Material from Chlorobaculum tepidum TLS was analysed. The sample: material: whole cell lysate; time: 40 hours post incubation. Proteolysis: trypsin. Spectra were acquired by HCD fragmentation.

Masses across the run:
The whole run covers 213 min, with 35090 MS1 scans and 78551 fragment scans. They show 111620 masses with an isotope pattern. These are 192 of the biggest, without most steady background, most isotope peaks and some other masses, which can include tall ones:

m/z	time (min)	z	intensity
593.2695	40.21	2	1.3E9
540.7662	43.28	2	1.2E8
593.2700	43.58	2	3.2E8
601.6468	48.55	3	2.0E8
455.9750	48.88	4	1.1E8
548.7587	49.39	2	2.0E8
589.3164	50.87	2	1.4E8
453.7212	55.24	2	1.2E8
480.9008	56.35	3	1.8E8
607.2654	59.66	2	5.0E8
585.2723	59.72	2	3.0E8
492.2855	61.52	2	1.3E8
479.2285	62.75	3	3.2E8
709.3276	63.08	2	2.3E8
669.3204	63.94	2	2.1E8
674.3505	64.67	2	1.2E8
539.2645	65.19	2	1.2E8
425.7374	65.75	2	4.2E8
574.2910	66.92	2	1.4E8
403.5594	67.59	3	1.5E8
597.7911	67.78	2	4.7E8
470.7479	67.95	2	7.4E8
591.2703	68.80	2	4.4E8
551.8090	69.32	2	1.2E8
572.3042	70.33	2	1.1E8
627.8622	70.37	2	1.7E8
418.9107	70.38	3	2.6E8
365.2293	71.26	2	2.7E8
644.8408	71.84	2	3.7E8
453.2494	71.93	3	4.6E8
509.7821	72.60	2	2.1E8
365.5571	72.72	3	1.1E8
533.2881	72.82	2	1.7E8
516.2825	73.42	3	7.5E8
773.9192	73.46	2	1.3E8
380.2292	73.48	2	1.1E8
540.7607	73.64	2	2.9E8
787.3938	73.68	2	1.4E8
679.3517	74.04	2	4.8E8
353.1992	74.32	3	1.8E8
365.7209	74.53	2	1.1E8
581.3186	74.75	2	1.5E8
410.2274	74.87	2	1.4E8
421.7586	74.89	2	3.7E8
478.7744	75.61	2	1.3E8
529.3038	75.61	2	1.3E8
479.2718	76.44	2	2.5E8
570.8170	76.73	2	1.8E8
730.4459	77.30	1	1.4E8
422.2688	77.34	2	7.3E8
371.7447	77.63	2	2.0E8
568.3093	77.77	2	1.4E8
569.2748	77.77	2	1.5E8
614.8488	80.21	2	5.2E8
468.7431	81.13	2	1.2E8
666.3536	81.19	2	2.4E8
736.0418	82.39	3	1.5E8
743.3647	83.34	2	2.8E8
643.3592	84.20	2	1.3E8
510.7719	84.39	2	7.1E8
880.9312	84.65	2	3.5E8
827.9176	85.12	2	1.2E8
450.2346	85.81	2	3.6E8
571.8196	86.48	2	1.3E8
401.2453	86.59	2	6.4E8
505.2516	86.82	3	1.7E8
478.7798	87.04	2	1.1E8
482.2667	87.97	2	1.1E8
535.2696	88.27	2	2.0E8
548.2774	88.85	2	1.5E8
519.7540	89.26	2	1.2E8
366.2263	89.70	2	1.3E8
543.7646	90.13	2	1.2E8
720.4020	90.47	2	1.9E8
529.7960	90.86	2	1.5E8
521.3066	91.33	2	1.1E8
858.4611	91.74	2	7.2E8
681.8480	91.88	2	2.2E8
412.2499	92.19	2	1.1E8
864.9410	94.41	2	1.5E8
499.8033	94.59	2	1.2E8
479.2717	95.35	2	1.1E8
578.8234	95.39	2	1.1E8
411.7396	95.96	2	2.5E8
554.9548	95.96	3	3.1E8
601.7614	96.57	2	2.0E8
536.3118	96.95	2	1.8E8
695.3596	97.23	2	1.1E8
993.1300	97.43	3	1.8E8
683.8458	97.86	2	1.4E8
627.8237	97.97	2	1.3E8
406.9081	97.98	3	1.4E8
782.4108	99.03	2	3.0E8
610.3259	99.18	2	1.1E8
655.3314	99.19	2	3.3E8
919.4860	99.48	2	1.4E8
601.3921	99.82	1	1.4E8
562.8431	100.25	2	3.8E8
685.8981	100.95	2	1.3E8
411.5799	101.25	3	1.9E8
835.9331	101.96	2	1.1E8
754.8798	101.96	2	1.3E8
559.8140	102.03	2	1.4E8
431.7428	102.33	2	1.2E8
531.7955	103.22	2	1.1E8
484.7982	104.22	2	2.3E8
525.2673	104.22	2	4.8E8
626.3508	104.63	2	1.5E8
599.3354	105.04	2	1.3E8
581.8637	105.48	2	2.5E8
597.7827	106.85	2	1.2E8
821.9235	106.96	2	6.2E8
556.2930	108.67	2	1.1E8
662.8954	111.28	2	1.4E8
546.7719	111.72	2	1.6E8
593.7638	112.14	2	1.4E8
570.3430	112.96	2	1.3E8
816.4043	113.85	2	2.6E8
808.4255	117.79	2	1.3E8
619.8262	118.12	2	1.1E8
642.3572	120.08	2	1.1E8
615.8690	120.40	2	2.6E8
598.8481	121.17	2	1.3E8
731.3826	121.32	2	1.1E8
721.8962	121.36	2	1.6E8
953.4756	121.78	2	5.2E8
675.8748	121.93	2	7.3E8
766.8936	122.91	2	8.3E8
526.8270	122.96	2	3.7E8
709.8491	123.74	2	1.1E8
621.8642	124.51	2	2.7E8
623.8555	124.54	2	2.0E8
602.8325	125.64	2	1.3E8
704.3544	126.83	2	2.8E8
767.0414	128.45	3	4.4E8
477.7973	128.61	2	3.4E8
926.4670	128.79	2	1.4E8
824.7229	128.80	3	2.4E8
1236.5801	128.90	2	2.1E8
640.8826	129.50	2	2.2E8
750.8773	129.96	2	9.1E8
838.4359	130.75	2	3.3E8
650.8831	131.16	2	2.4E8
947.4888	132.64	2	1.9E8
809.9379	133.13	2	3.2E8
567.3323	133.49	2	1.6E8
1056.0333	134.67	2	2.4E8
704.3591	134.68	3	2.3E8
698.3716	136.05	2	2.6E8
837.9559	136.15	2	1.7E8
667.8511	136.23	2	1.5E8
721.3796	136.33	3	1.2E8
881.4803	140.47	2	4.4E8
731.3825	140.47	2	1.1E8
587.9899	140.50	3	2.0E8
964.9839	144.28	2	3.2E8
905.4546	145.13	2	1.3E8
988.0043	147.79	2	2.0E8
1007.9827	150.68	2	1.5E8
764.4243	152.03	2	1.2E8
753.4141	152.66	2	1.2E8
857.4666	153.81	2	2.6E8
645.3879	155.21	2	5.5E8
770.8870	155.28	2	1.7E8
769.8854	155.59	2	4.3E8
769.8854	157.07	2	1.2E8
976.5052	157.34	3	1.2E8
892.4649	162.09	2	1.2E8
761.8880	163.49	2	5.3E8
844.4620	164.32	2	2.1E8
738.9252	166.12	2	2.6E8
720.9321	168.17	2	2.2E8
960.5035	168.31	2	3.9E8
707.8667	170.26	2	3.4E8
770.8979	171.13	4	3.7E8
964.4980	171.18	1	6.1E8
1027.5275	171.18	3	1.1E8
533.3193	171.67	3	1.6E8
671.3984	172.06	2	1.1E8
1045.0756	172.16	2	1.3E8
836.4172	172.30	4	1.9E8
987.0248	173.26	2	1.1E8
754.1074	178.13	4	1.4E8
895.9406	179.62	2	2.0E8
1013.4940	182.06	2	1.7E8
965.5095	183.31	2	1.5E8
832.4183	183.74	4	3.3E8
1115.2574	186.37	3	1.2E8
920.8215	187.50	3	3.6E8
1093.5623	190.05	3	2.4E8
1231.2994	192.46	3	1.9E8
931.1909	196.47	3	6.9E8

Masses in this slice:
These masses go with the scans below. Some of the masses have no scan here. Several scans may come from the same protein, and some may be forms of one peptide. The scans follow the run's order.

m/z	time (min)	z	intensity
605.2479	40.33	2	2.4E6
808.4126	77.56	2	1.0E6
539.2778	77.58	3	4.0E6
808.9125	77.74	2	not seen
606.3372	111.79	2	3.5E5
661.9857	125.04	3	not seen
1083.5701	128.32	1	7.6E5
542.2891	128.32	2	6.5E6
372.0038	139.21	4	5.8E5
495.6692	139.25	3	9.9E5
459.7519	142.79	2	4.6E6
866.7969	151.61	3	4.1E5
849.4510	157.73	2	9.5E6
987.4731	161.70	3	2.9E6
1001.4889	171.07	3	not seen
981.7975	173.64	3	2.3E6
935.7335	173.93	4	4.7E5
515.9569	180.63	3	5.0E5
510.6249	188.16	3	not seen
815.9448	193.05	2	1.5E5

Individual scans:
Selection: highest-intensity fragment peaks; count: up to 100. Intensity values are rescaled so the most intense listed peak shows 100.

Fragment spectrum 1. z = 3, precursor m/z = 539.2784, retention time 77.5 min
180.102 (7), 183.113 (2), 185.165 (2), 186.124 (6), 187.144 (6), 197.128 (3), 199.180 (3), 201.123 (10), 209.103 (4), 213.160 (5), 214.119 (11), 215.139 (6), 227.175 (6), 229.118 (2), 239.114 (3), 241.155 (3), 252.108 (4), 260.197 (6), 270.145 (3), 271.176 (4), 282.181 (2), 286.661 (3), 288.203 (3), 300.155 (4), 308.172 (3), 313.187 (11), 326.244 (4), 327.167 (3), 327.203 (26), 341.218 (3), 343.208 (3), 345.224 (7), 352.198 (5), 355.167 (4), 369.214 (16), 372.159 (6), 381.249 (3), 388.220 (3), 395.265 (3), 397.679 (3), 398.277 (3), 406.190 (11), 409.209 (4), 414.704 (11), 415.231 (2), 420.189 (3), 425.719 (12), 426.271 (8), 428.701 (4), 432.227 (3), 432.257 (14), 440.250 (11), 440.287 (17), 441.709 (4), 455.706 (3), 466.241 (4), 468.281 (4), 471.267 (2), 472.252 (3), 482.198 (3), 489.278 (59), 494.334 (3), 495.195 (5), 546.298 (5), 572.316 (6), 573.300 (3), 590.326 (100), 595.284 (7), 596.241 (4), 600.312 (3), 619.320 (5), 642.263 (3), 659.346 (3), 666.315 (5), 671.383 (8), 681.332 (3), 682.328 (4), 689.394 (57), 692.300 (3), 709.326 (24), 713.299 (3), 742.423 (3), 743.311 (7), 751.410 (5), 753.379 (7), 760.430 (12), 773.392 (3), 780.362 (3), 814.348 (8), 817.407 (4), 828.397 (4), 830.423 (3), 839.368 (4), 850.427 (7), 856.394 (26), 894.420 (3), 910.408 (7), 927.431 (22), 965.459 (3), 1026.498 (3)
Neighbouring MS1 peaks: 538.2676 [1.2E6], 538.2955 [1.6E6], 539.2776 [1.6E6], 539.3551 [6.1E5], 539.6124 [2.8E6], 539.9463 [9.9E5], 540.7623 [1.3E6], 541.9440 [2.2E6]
Interpreted peaks: 288.203 is y2 +IR | 345.224 is y3 +G | 432.257 is y4 +S | 489.278 is y5 +G | 590.326 is y6 +T | 689.394 is y7 +V | 760.430 is y8 +A | 215.139 is b2 +IT | 352.198 is b3 +H | 466.241 is b4 +N | 595.284 is b5 +E | 709.326 is b6 +N | 355.167 is b6^2 | 856.394 is b7 +F | 428.701 is b7^2 | 927.431 is b8 +A | 1026.498 is b9 +V | 271.176 is y2-NH3 | 415.231 is y4-NH3 | 471.267 is y5-H2O | 472.252 is y5-NH3 | 572.316 is y6-H2O | 573.300 is y6-NH3 | 286.661 is y6-H2O^2 | 671.383 is y7-H2O | 742.423 is y8-H2O | 197.128 is b2-H2O | 692.300 is b6-NH3 | 839.368 is b7-NH3 | 420.189 is b7-NH3^2 | 910.408 is b8-NH3 | 455.706 is b8-NH3^2 | 187.144 is a2 | 681.332 is a6 | 828.397 is a7 | 183.113 is int. VT-H2O | 201.123 is int. VT | 239.114 is int. TH | 252.108 is int. HN | 432.227 is int. NFAV | 482.198 is int. THNE | 495.195 is int. HNEN
Suggested sequence: ITHNENFAVTGSGIR [high]
Protein: DUF3298 domain-containing protein (CT1080, Q8KDH0)
Likely co-fragmented peptide: IADIGSDLM[Oxidation]K [z=2] - 300.155 is b3 | 666.315 is y6 | 894.420 is y8 | 965.459 is y9

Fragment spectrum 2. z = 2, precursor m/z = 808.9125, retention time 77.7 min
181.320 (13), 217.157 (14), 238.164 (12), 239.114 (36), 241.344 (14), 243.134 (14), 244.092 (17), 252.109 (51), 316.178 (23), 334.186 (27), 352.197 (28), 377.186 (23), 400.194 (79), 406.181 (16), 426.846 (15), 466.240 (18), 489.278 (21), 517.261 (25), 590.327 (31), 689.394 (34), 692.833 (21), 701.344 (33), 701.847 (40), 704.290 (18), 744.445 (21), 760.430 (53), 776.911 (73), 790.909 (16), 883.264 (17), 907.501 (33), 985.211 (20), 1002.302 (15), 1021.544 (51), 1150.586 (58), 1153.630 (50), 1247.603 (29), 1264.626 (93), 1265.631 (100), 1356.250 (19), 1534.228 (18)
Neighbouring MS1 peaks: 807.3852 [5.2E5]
Interpreted peaks: 489.278 is y5 | 590.327 is y6 +T | 689.394 is y7 +V | 760.430 is y8 +A | 907.501 is y9 +F | 1021.544 is y10 +N | 1150.586 is y11 +E | 1264.626 is y12 +N | 701.344 is y13^2 +H | 352.197 is b3 +ITH | 466.240 is b4 +N | 1247.603 is y12-NH3 | 692.833 is y13-NH3^2 | 334.186 is b3-H2O | 239.114 is int. TH | 244.092 is int. NE | 252.109 is int. HN | 701.847 is y13^2 isotope | 1265.631 is y12 isotope
Suggested sequence: ITHNENFAVTGSGIR isolated at M+1 [high]
Protein: DUF3298 domain-containing protein (CT1080, Q8KDH0)

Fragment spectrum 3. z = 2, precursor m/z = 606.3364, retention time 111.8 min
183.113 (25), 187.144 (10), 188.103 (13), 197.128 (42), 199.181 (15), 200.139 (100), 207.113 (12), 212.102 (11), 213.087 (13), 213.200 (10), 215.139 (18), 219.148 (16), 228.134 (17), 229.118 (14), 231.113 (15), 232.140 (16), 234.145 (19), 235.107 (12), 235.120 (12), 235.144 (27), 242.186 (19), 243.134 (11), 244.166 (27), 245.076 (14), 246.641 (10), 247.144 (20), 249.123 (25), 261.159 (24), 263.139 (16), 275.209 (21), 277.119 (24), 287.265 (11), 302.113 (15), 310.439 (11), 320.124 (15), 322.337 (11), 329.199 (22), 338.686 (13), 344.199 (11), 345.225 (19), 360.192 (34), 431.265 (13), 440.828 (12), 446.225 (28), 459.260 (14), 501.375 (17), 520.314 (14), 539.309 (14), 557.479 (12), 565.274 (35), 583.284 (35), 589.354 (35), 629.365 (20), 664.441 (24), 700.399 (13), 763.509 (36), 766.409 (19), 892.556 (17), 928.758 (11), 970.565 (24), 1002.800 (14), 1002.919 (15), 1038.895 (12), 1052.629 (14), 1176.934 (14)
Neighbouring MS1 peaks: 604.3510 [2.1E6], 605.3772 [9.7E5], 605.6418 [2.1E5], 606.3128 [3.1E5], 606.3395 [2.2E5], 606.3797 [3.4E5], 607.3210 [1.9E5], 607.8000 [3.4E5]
Interpreted peaks: 275.209 is y2 +KK | 501.375 is y4 +IL | 664.441 is y5 +Y | 763.509 is y6 +V | 892.556 is y7 +E | 520.314 is y8^2 +F | 320.124 is b3 +GDF | 302.113 is b3-H2O
Suggested sequence: GDFEVYILKK [fairly high]
Protein: Transcription termination/antitermination protein NusA (nusA, Q8KFT2)

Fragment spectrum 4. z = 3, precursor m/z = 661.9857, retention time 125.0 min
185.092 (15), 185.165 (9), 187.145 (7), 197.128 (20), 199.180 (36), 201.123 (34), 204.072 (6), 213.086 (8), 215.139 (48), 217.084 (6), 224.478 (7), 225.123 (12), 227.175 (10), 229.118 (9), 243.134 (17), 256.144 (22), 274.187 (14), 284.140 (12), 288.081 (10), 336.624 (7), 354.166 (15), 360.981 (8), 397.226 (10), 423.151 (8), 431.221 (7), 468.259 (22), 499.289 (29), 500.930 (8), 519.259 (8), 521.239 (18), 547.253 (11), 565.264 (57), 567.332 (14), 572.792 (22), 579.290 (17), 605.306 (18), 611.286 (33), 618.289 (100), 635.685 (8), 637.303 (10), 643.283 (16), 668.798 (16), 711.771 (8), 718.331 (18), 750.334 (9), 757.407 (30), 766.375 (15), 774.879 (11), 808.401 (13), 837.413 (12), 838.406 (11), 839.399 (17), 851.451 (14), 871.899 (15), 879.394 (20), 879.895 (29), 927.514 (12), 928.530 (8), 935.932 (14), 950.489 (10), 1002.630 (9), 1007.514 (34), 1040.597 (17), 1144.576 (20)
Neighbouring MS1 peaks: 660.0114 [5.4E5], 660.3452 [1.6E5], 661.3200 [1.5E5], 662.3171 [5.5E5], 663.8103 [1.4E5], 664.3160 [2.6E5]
Interpreted peaks: 274.187 is y2 +VR | 766.375 is y6 | 837.413 is y7 +A | 950.489 is y8 +L | 1007.514 is y9 +G | 1144.576 is y10 +H | 572.792 is y10^2 | 879.394 is y15^2 | 935.932 is y16^2 +L | 227.175 is b2 +LL | 565.264 is b10-H2O^2 | 199.180 is a2 | 288.081 is int. GDD | 879.895 is y15^2 isotope
Suggested sequence: LLGDDYYHGLAAEYEVR [high]
Protein: Aminotransferase (aspC-2, Q8KCN2)

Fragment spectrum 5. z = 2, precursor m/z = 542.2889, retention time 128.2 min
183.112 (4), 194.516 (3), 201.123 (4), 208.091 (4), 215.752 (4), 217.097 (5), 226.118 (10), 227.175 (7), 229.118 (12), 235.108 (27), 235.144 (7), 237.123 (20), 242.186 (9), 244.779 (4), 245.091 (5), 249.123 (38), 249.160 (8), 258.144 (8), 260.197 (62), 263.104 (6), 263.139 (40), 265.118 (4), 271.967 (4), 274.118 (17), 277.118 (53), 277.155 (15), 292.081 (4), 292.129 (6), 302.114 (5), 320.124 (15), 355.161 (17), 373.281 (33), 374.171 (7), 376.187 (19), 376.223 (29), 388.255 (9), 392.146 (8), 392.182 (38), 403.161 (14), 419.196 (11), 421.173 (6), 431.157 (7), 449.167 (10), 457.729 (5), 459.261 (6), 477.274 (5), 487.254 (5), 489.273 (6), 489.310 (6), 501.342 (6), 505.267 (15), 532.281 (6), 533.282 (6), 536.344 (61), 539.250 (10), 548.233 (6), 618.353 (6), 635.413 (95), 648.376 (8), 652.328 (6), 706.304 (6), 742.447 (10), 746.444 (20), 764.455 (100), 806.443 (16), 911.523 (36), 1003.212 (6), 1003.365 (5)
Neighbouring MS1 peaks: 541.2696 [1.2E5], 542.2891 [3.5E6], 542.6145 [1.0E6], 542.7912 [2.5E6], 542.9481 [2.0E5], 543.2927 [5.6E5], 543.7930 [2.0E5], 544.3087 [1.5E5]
Against scan 3, the neutral mass is about 128.10 Da lighter. Recurring here: scan 3's b3. Moved by the same mass: that scan's y4 to 373.281 (y3 here), y5 to 536.344 (y4 here), y6 to 635.413 (y5 here), y7 to 764.455 (y6 here).
Interpreted peaks: 260.197 is y2 +LK | 373.281 is y3 +I | 536.344 is y4 +Y | 635.413 is y5 +V | 764.455 is y6 +E | 911.523 is y7 +F | 320.124 is b3 +GDF | 449.167 is b4 +E | 548.233 is b5 +V | 242.186 is y2-H2O | 746.444 is y6-H2O | 505.267 is y8-NH3^2 | 302.114 is b3-H2O | 431.157 is b4-H2O | 292.129 is a3 | 421.173 is a4 | 533.282 is precursor-H2O^2 | 201.123 is int. EV-CO | 227.175 is int. IL | 229.118 is int. EV | 235.108 is int. DF-CO | 235.144 is int. VY-CO | 249.123 is int. FE-CO | 249.160 is int. YI-CO | 263.104 is int. DF | 263.139 is int. VY | 277.118 is int. FE | 277.155 is int. YI | 374.171 is int. EVY-H2O | 376.187 is int. FEV | 376.223 is int. VYI | 392.146 is int. DFE | 392.182 is int. EVY | 489.310 is int. VYIL | 539.250 is int. FEVY
Suggested sequence: GDFEVYILK [high]
Protein: Transcription termination/antitermination protein NusA (nusA, Q8KFT2)

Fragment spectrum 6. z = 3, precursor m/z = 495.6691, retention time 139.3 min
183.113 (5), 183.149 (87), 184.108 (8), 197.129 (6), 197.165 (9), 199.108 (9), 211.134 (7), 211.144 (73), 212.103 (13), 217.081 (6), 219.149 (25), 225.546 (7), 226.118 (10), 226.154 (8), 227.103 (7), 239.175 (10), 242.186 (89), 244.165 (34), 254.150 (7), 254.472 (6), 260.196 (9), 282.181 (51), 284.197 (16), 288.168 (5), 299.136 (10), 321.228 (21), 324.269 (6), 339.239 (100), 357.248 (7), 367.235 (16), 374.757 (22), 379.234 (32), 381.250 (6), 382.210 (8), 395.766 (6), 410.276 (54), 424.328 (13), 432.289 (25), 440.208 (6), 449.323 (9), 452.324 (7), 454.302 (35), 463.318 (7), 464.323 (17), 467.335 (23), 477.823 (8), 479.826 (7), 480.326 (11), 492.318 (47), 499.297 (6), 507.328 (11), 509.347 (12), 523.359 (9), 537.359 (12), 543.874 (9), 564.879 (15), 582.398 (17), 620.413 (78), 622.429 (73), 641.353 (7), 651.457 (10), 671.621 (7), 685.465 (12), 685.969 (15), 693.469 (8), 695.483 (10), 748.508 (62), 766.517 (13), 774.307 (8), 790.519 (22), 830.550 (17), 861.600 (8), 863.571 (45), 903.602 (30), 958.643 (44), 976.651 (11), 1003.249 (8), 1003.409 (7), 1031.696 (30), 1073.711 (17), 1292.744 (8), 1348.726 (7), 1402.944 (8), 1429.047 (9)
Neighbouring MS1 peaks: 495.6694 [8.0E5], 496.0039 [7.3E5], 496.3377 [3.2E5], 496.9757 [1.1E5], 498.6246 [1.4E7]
Interpreted peaks: 244.165 is y2 +KP | 357.248 is y3 +I | 454.302 is y4 +P | 582.398 is y5 +K | 695.483 is y6 +L | 766.517 is y7 +A | 863.571 is y8 +P | 432.289 is y8^2 | 976.651 is y9 +L | 1073.711 is y10 +P | 537.359 is y10^2 | 284.197 is b3 +GIL | 509.347 is b5 +KP | 622.429 is b6 +L | 790.519 is b8 +PA | 395.766 is b8^2 | 903.602 is b9 +L | 1031.696 is b10 +K | 564.879 is b11^2 +P | 685.465 is b13^2 +IK | 226.154 is y2-H2O | 339.239 is y3-H2O | 492.318 is b5-NH3 | 282.181 is int. LPA | 379.234 is int. PLPA | 410.276 is int. PALK | 452.324 is int. ILKP | 467.335 is int. KPIK | 507.328 is int. PALKP | 620.413 is int. PLPALK | 685.969 is b13^2 isotope
Suggested sequence: GILKPLPALKPIKP [high]
Protein: DUF3298 domain-containing protein (CT1080, Q8KDH0)

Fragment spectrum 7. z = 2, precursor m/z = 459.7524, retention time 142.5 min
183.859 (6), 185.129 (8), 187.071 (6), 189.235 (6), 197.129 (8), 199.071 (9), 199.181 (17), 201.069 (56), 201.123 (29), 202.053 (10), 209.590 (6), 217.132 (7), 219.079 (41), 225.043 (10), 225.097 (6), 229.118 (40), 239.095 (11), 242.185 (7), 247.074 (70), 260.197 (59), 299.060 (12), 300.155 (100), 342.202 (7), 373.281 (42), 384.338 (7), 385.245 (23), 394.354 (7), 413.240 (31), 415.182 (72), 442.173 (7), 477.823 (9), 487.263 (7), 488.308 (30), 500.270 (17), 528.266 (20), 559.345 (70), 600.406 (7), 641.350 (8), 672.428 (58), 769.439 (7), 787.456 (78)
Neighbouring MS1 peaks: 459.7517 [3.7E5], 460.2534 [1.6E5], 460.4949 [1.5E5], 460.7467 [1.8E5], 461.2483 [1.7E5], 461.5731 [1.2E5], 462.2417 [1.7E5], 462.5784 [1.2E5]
Interpreted peaks: 260.197 is y2 +LK | 373.281 is y3 +L | 488.308 is y4 +D | 559.345 is y5 +A | 672.428 is y6 +I | 787.456 is y7 +D | 247.074 is b2 +MD | 242.185 is y2-H2O | 769.439 is y7-H2O | 219.079 is a2 | 185.129 is int. IA | 187.071 is int. AD | 201.123 is int. DI-CO | 229.118 is int. DI | 300.155 is int. DIA | 342.202 is int. DLL | 413.240 is int. IADL | 415.182 is int. DIAD
Suggested sequence: MDIADLLK [high]
Protein: Transcription termination/antitermination protein NusA (nusA, Q8KFT2)

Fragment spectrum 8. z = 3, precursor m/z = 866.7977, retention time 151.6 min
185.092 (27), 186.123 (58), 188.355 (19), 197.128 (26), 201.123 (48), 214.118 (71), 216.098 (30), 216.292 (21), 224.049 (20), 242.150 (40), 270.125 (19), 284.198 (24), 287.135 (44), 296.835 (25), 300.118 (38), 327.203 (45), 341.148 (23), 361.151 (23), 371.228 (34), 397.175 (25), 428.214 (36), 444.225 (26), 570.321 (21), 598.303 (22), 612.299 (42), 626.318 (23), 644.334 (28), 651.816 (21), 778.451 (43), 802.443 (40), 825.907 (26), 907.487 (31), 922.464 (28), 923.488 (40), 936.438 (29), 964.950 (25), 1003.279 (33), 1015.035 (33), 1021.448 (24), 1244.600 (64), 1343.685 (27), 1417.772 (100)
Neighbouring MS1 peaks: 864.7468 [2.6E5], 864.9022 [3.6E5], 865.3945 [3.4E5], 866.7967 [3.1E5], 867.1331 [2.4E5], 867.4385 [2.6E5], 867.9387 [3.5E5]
Interpreted peaks: 778.451 is y8 | 907.487 is y9 +E | 1417.772 is y15 | 1015.035 is y21^2 | 284.198 is b3 +AVI | 371.228 is b4 +S | 570.321 is b6 +QA | 214.118 is int. AAA | 287.135 is int. SQA | 300.118 is int. SPD | 397.175 is int. PSPD | 428.214 is int. PDSK | 612.299 is int. PSPDSK
Suggested sequence: AVISQAPSPDSKPAAASIEAAASAFIK [low]
Protein: DUF3298 domain-containing protein (CT1080, Q8KDH0), if the peptide is right

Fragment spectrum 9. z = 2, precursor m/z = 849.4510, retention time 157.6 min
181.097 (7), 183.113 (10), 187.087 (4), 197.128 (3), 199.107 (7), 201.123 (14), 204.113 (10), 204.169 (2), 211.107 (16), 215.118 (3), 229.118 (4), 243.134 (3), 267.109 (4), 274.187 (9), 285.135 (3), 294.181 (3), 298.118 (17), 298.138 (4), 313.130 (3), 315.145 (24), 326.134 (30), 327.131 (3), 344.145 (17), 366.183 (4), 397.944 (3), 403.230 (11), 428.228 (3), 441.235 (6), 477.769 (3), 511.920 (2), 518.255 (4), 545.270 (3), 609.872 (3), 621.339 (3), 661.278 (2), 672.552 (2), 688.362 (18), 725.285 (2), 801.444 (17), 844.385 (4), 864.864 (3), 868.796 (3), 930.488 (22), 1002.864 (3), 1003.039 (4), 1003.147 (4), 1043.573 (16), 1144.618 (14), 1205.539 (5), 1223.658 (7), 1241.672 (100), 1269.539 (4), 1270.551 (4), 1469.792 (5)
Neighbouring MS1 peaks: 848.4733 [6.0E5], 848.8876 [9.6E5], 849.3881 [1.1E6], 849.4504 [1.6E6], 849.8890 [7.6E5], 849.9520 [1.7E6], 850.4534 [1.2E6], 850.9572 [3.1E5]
Interpreted peaks: 274.187 is y2 +VR | 403.230 is y3 +E | 518.255 is y4 +D | 688.362 is y6 +GL | 801.444 is y7 +I | 930.488 is y8 +E | 1043.573 is y9 +I | 1144.618 is y10 +T | 1241.672 is y11 +P | 621.339 is y11^2 | 1469.792 is y13 +DL | 229.118 is b2 +EV | 344.145 is b3 +D | 1223.658 is y11-H2O | 211.107 is b2-H2O | 326.134 is b3-H2O | 201.123 is a2 | 181.097 is int. PT-H2O | 199.107 is int. PT | 243.134 is int. IE | 441.235 is int. PTIE
Suggested sequence: EVDLPTIEIGLDEVR [high]
Protein: Transcription termination/antitermination protein NusA (nusA, Q8KFT2)

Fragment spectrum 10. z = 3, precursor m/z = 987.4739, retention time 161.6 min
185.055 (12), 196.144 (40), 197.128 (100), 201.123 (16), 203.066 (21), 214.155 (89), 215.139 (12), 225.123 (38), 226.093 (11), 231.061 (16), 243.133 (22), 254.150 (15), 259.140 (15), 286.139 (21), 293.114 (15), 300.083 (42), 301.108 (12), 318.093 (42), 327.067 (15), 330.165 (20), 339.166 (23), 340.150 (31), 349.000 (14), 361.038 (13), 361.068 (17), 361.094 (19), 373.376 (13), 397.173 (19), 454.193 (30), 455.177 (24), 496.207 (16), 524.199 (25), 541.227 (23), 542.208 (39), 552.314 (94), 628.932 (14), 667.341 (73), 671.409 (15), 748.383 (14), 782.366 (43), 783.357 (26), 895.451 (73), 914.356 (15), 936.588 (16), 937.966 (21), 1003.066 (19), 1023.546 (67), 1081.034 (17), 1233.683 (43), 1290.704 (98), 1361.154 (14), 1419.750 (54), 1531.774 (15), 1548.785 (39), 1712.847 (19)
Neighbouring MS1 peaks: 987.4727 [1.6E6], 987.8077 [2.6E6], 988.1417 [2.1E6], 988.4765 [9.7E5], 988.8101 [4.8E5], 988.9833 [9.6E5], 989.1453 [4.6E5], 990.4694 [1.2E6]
Interpreted peaks: 552.314 is y4 | 667.341 is y5 +D | 782.366 is y6 +D | 895.451 is y7 +L | 1023.546 is y8 +K | 1233.683 is y10 +PI | 1290.704 is y11 +G | 1419.750 is y12 +E | 1548.785 is y13 +E | 937.966 is y15^2 +YY | 259.140 is y2-NH3 | 1531.774 is y13-NH3 | 225.123 is b2-NH3 | 339.166 is b3-H2O | 340.150 is b3-NH3 | 454.193 is b4-H2O | 455.177 is b4-NH3 | 541.227 is b5-H2O | 542.208 is b5-NH3 | 783.357 is b7-H2O | 214.155 is a2 | 185.055 is int. DS-H2O | 197.128 is int. LT-H2O | 201.123 is int. SL | 203.066 is int. DS | 215.139 is int. LT | 231.061 is int. DD | 243.133 is int. LE | 286.139 is int. LGD | 293.114 is int. YE | 300.083 is int. DDS-H2O | 318.093 is int. DDS | 330.165 is int. SLE
Suggested sequence: QIDDSLELGDYYEEGPIKLDDYLTR [fairly high]
Protein: Transcription termination/antitermination protein NusA (nusA, Q8KFT2)

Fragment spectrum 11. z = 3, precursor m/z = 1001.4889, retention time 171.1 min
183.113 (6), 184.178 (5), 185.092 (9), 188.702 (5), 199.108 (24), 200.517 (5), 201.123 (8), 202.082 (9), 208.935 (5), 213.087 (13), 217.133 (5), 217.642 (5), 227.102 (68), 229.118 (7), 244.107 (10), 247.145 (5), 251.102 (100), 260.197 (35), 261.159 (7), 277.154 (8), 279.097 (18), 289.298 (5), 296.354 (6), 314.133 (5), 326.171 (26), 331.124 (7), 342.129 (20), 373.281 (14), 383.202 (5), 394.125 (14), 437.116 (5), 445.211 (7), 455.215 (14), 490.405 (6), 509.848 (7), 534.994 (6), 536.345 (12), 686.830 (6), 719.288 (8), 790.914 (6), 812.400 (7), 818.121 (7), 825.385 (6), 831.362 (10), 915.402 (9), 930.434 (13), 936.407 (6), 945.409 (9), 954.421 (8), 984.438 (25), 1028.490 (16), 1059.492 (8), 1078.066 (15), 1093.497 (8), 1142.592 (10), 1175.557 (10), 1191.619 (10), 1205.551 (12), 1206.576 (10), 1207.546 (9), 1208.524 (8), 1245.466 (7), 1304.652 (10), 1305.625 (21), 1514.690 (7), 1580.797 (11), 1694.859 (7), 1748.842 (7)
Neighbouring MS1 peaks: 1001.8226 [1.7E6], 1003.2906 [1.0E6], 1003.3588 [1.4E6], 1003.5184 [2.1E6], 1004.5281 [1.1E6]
Interpreted peaks: 260.197 is y2 +LK | 373.281 is y3 +I | 536.345 is y4 +Y | 1191.619 is y20^2 | 279.097 is b2 +DY | 394.125 is b3 +D | 719.288 is b6 +PEV | 251.102 is a2 | 326.171 is int. PEV | 331.124 is int. ESN | 342.129 is int. DPE | 383.202 is int. PER | 455.215 is int. PEVE
Suggested sequence: DYDPEVESNIFINPERGDFEVYILK isolated at M+1 [medium]; or DYDPEVESNIFIN[Deamidated]PERGDFEVYILK [very low]
Protein: Transcription termination/antitermination protein NusA (nusA, Q8KFT2)

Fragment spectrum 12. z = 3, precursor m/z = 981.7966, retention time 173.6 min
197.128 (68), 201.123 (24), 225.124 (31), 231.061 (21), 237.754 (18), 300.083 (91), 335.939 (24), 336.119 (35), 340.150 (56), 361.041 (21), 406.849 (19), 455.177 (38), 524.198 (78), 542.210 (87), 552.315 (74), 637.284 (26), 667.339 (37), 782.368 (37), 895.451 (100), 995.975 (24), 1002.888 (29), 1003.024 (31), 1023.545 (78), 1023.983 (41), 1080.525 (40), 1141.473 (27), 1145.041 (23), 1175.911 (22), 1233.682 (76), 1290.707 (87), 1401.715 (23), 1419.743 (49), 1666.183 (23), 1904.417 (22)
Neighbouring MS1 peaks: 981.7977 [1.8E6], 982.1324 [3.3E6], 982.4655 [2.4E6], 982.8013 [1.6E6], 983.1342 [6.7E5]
Compared with scan 10, the neutral mass is about 17.03 Da lighter. Recurring here: scan 10's y4, y5, y6, y7, y8, y10, y11 and y12.
Interpreted peaks: 552.315 is y4 | 667.339 is y5 +D | 782.368 is y6 +D | 895.451 is y7 +L | 1023.545 is y8 +K | 1233.682 is y10 +PI | 1290.707 is y11 +G | 1419.743 is y12 +E | 1023.983 is y17^2 | 1080.525 is y18^2 +L | 1145.041 is y19^2 +E | 225.124 is b2 +[Gln->pyro-Glu]-QI | 340.150 is b3 +D | 455.177 is b4 +D | 542.210 is b5 +S | 524.198 is b5-H2O | 637.284 is b6-H2O | 197.128 is a2 | 201.123 is int. SL | 231.061 is int. DD | 336.119 is int. GDY
Suggested sequence: [Gln->pyro-Glu]-QIDDSLELGDYYEEGPIKLDDYLTR [high]
Protein: Transcription termination/antitermination protein NusA (nusA, Q8KFT2)

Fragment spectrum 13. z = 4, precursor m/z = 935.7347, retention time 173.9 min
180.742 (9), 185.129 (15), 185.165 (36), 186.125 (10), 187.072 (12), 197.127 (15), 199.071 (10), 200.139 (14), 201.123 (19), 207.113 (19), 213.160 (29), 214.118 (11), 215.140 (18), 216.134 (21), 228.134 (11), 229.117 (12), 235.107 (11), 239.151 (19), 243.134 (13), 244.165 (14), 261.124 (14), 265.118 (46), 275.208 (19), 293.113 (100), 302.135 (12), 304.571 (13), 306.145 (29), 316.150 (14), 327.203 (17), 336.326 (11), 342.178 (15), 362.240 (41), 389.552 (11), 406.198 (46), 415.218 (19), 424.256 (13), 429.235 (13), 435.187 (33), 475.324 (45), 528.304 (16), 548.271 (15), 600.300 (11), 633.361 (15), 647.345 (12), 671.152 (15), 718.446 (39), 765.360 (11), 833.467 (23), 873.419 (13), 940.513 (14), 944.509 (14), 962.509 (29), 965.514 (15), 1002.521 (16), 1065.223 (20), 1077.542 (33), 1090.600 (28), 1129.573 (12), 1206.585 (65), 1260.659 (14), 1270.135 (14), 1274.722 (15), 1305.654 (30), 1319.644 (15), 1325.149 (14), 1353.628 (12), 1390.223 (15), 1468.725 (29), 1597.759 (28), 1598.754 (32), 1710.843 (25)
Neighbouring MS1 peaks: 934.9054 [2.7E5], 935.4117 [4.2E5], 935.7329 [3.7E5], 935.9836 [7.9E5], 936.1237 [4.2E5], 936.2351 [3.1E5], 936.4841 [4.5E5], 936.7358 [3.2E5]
Interpreted peaks: none
Suggested sequence: unknown

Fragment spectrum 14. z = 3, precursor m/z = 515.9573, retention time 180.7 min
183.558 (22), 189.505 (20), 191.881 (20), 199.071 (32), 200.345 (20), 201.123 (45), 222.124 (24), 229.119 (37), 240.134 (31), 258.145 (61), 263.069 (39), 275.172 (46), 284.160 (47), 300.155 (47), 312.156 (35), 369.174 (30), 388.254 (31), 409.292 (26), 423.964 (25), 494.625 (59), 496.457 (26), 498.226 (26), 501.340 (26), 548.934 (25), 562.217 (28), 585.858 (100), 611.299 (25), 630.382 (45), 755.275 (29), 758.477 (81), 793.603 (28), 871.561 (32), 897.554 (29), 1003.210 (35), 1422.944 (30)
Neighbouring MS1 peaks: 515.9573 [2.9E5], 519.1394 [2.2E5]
Interpreted peaks: 275.172 is y2 +QK | 388.254 is y3 +I | 501.340 is y4 +I | 630.382 is y5 +E | 758.477 is y6 +K | 871.561 is y7 +L | 585.858 is y10^2 +ADL | 263.069 is b2 +M[Oxidation]D | 562.217 is b5 +IAD | 258.145 is y2-NH3 | 199.071 is b2-CH4SO | 312.156 is b3-CH4SO | 611.299 is b6-CH4SO | 494.625 is precursor-CH4SO^3 | 300.155 is int. DIA
Suggested sequence: M[Oxidation]DIADLLKEIIQK [high]
Protein: Transcription termination/antitermination protein NusA (nusA, Q8KFT2)

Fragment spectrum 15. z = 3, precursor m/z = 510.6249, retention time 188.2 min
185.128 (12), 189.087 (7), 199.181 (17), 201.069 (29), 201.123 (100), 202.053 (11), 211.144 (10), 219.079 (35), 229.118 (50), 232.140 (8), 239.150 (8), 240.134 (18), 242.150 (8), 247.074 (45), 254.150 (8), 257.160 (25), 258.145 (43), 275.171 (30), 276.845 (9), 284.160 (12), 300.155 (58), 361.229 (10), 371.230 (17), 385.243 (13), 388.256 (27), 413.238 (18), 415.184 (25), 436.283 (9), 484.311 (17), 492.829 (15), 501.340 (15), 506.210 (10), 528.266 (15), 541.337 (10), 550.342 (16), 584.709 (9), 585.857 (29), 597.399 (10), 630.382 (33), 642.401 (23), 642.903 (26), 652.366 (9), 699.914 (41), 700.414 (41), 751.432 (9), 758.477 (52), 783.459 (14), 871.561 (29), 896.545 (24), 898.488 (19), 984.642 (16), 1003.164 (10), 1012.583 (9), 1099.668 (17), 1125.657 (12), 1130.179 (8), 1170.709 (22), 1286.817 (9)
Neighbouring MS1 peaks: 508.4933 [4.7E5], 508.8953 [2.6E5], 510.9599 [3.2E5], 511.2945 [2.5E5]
Relative to scan 14, the neutral mass is about 16.00 Da lighter. Recurring here: that scan's y2, y3, y4, y5, y6, y7 and y10^2. Moved by the same mass: scan 14's b2 to 247.074.
Interpreted peaks: 275.171 is y2 +QK | 388.256 is y3 +I | 501.340 is y4 +I | 630.382 is y5 +E | 758.477 is y6 +K | 871.561 is y7 +L | 436.283 is y7^2 | 984.642 is y8 +L | 492.829 is y8^2 | 1099.668 is y9 +D | 550.342 is y9^2 | 1170.709 is y10 +A | 585.857 is y10^2 | 642.401 is y11^2 +I | 699.914 is y12^2 +D | 247.074 is b2 +MD | 257.160 is y2-H2O | 258.145 is y2-NH3 | 371.230 is y3-NH3 | 484.311 is y4-NH3 | 541.337 is y9-H2O^2 | 219.079 is a2 | 185.128 is int. IA | 201.123 is int. DI-CO | 229.118 is int. DI | 242.150 is int. IQ | 300.155 is int. DIA | 413.238 is int. IADL | 415.184 is int. DIAD | 642.903 is y11^2 isotope | 700.414 is y12^2 isotope
Suggested sequence: MDIADLLKEIIQK [high]
Protein: Transcription termination/antitermination protein NusA (nusA, Q8KFT2)

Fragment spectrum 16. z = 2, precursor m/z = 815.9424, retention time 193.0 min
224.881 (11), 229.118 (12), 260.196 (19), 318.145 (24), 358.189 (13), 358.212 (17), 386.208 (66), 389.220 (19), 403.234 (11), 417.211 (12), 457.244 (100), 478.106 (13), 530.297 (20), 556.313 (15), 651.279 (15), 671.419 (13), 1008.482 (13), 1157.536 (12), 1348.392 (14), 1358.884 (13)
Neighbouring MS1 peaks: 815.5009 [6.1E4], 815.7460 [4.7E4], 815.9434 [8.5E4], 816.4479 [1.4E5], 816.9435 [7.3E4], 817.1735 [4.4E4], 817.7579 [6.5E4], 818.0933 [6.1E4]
Interpreted peaks: none
Suggested sequence: none found

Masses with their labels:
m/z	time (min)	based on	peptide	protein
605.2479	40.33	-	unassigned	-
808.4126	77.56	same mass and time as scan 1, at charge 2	ITHNENFAVTGSGIR	DUF3298 domain-containing protein (Q8KDH0)
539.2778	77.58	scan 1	ITHNENFAVTGSGIR	DUF3298 domain-containing protein (Q8KDH0)
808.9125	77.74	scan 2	ITHNENFAVTGSGIR isolated at M+1	DUF3298 domain-containing protein (Q8KDH0)
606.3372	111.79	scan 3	GDFEVYILKK	nusA
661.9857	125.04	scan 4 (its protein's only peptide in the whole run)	LLGDDYYHGLAAEYEVR	aspC-2 (rests on one peptide)
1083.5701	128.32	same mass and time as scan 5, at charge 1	GDFEVYILK	nusA
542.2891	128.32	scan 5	GDFEVYILK	nusA
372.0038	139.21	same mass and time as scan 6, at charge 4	GILKPLPALKPIKP	DUF3298 domain-containing protein (Q8KDH0)
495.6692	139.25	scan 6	GILKPLPALKPIKP	DUF3298 domain-containing protein (Q8KDH0)
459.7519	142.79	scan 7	MDIADLLK	nusA
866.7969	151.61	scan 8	AVISQAPSPDSKPAAASIEAAASAFIK (uncertain)	DUF3298 domain-containing protein (Q8KDH0), if the peptide is right
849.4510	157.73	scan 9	EVDLPTIEIGLDEVR	nusA
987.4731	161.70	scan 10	QIDDSLELGDYYEEGPIKLDDYLTR	nusA
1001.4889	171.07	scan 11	DYDPEVESNIFINPERGDFEVYILK isolated at M+1 (uncertain)	nusA
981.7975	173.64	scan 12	[Gln->pyro-Glu]-QIDDSLELGDYYEEGPIKLDDYLTR	nusA
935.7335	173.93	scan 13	unassigned	-
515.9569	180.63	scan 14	M[Oxidation]DIADLLKEIIQK	nusA
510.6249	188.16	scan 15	MDIADLLKEIIQK	nusA
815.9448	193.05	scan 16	unassigned	-

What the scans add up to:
- Scans 1, 2 and 6: 2 peptides of DUF3298 domain-containing protein (CT1080, Q8KDH0). These scans cover residues 208-222 and 249-262 of its 262 residues. Scan 8 may belong here too.
- Scans 3, 5, 7, 9, 10, 11, 12, 14 and 15: 7 peptides of Transcription termination/antitermination protein NusA (nusA, Q8KFT2). These scans cover residues 42-54, 59-84 and 88-127 of its 521 residues.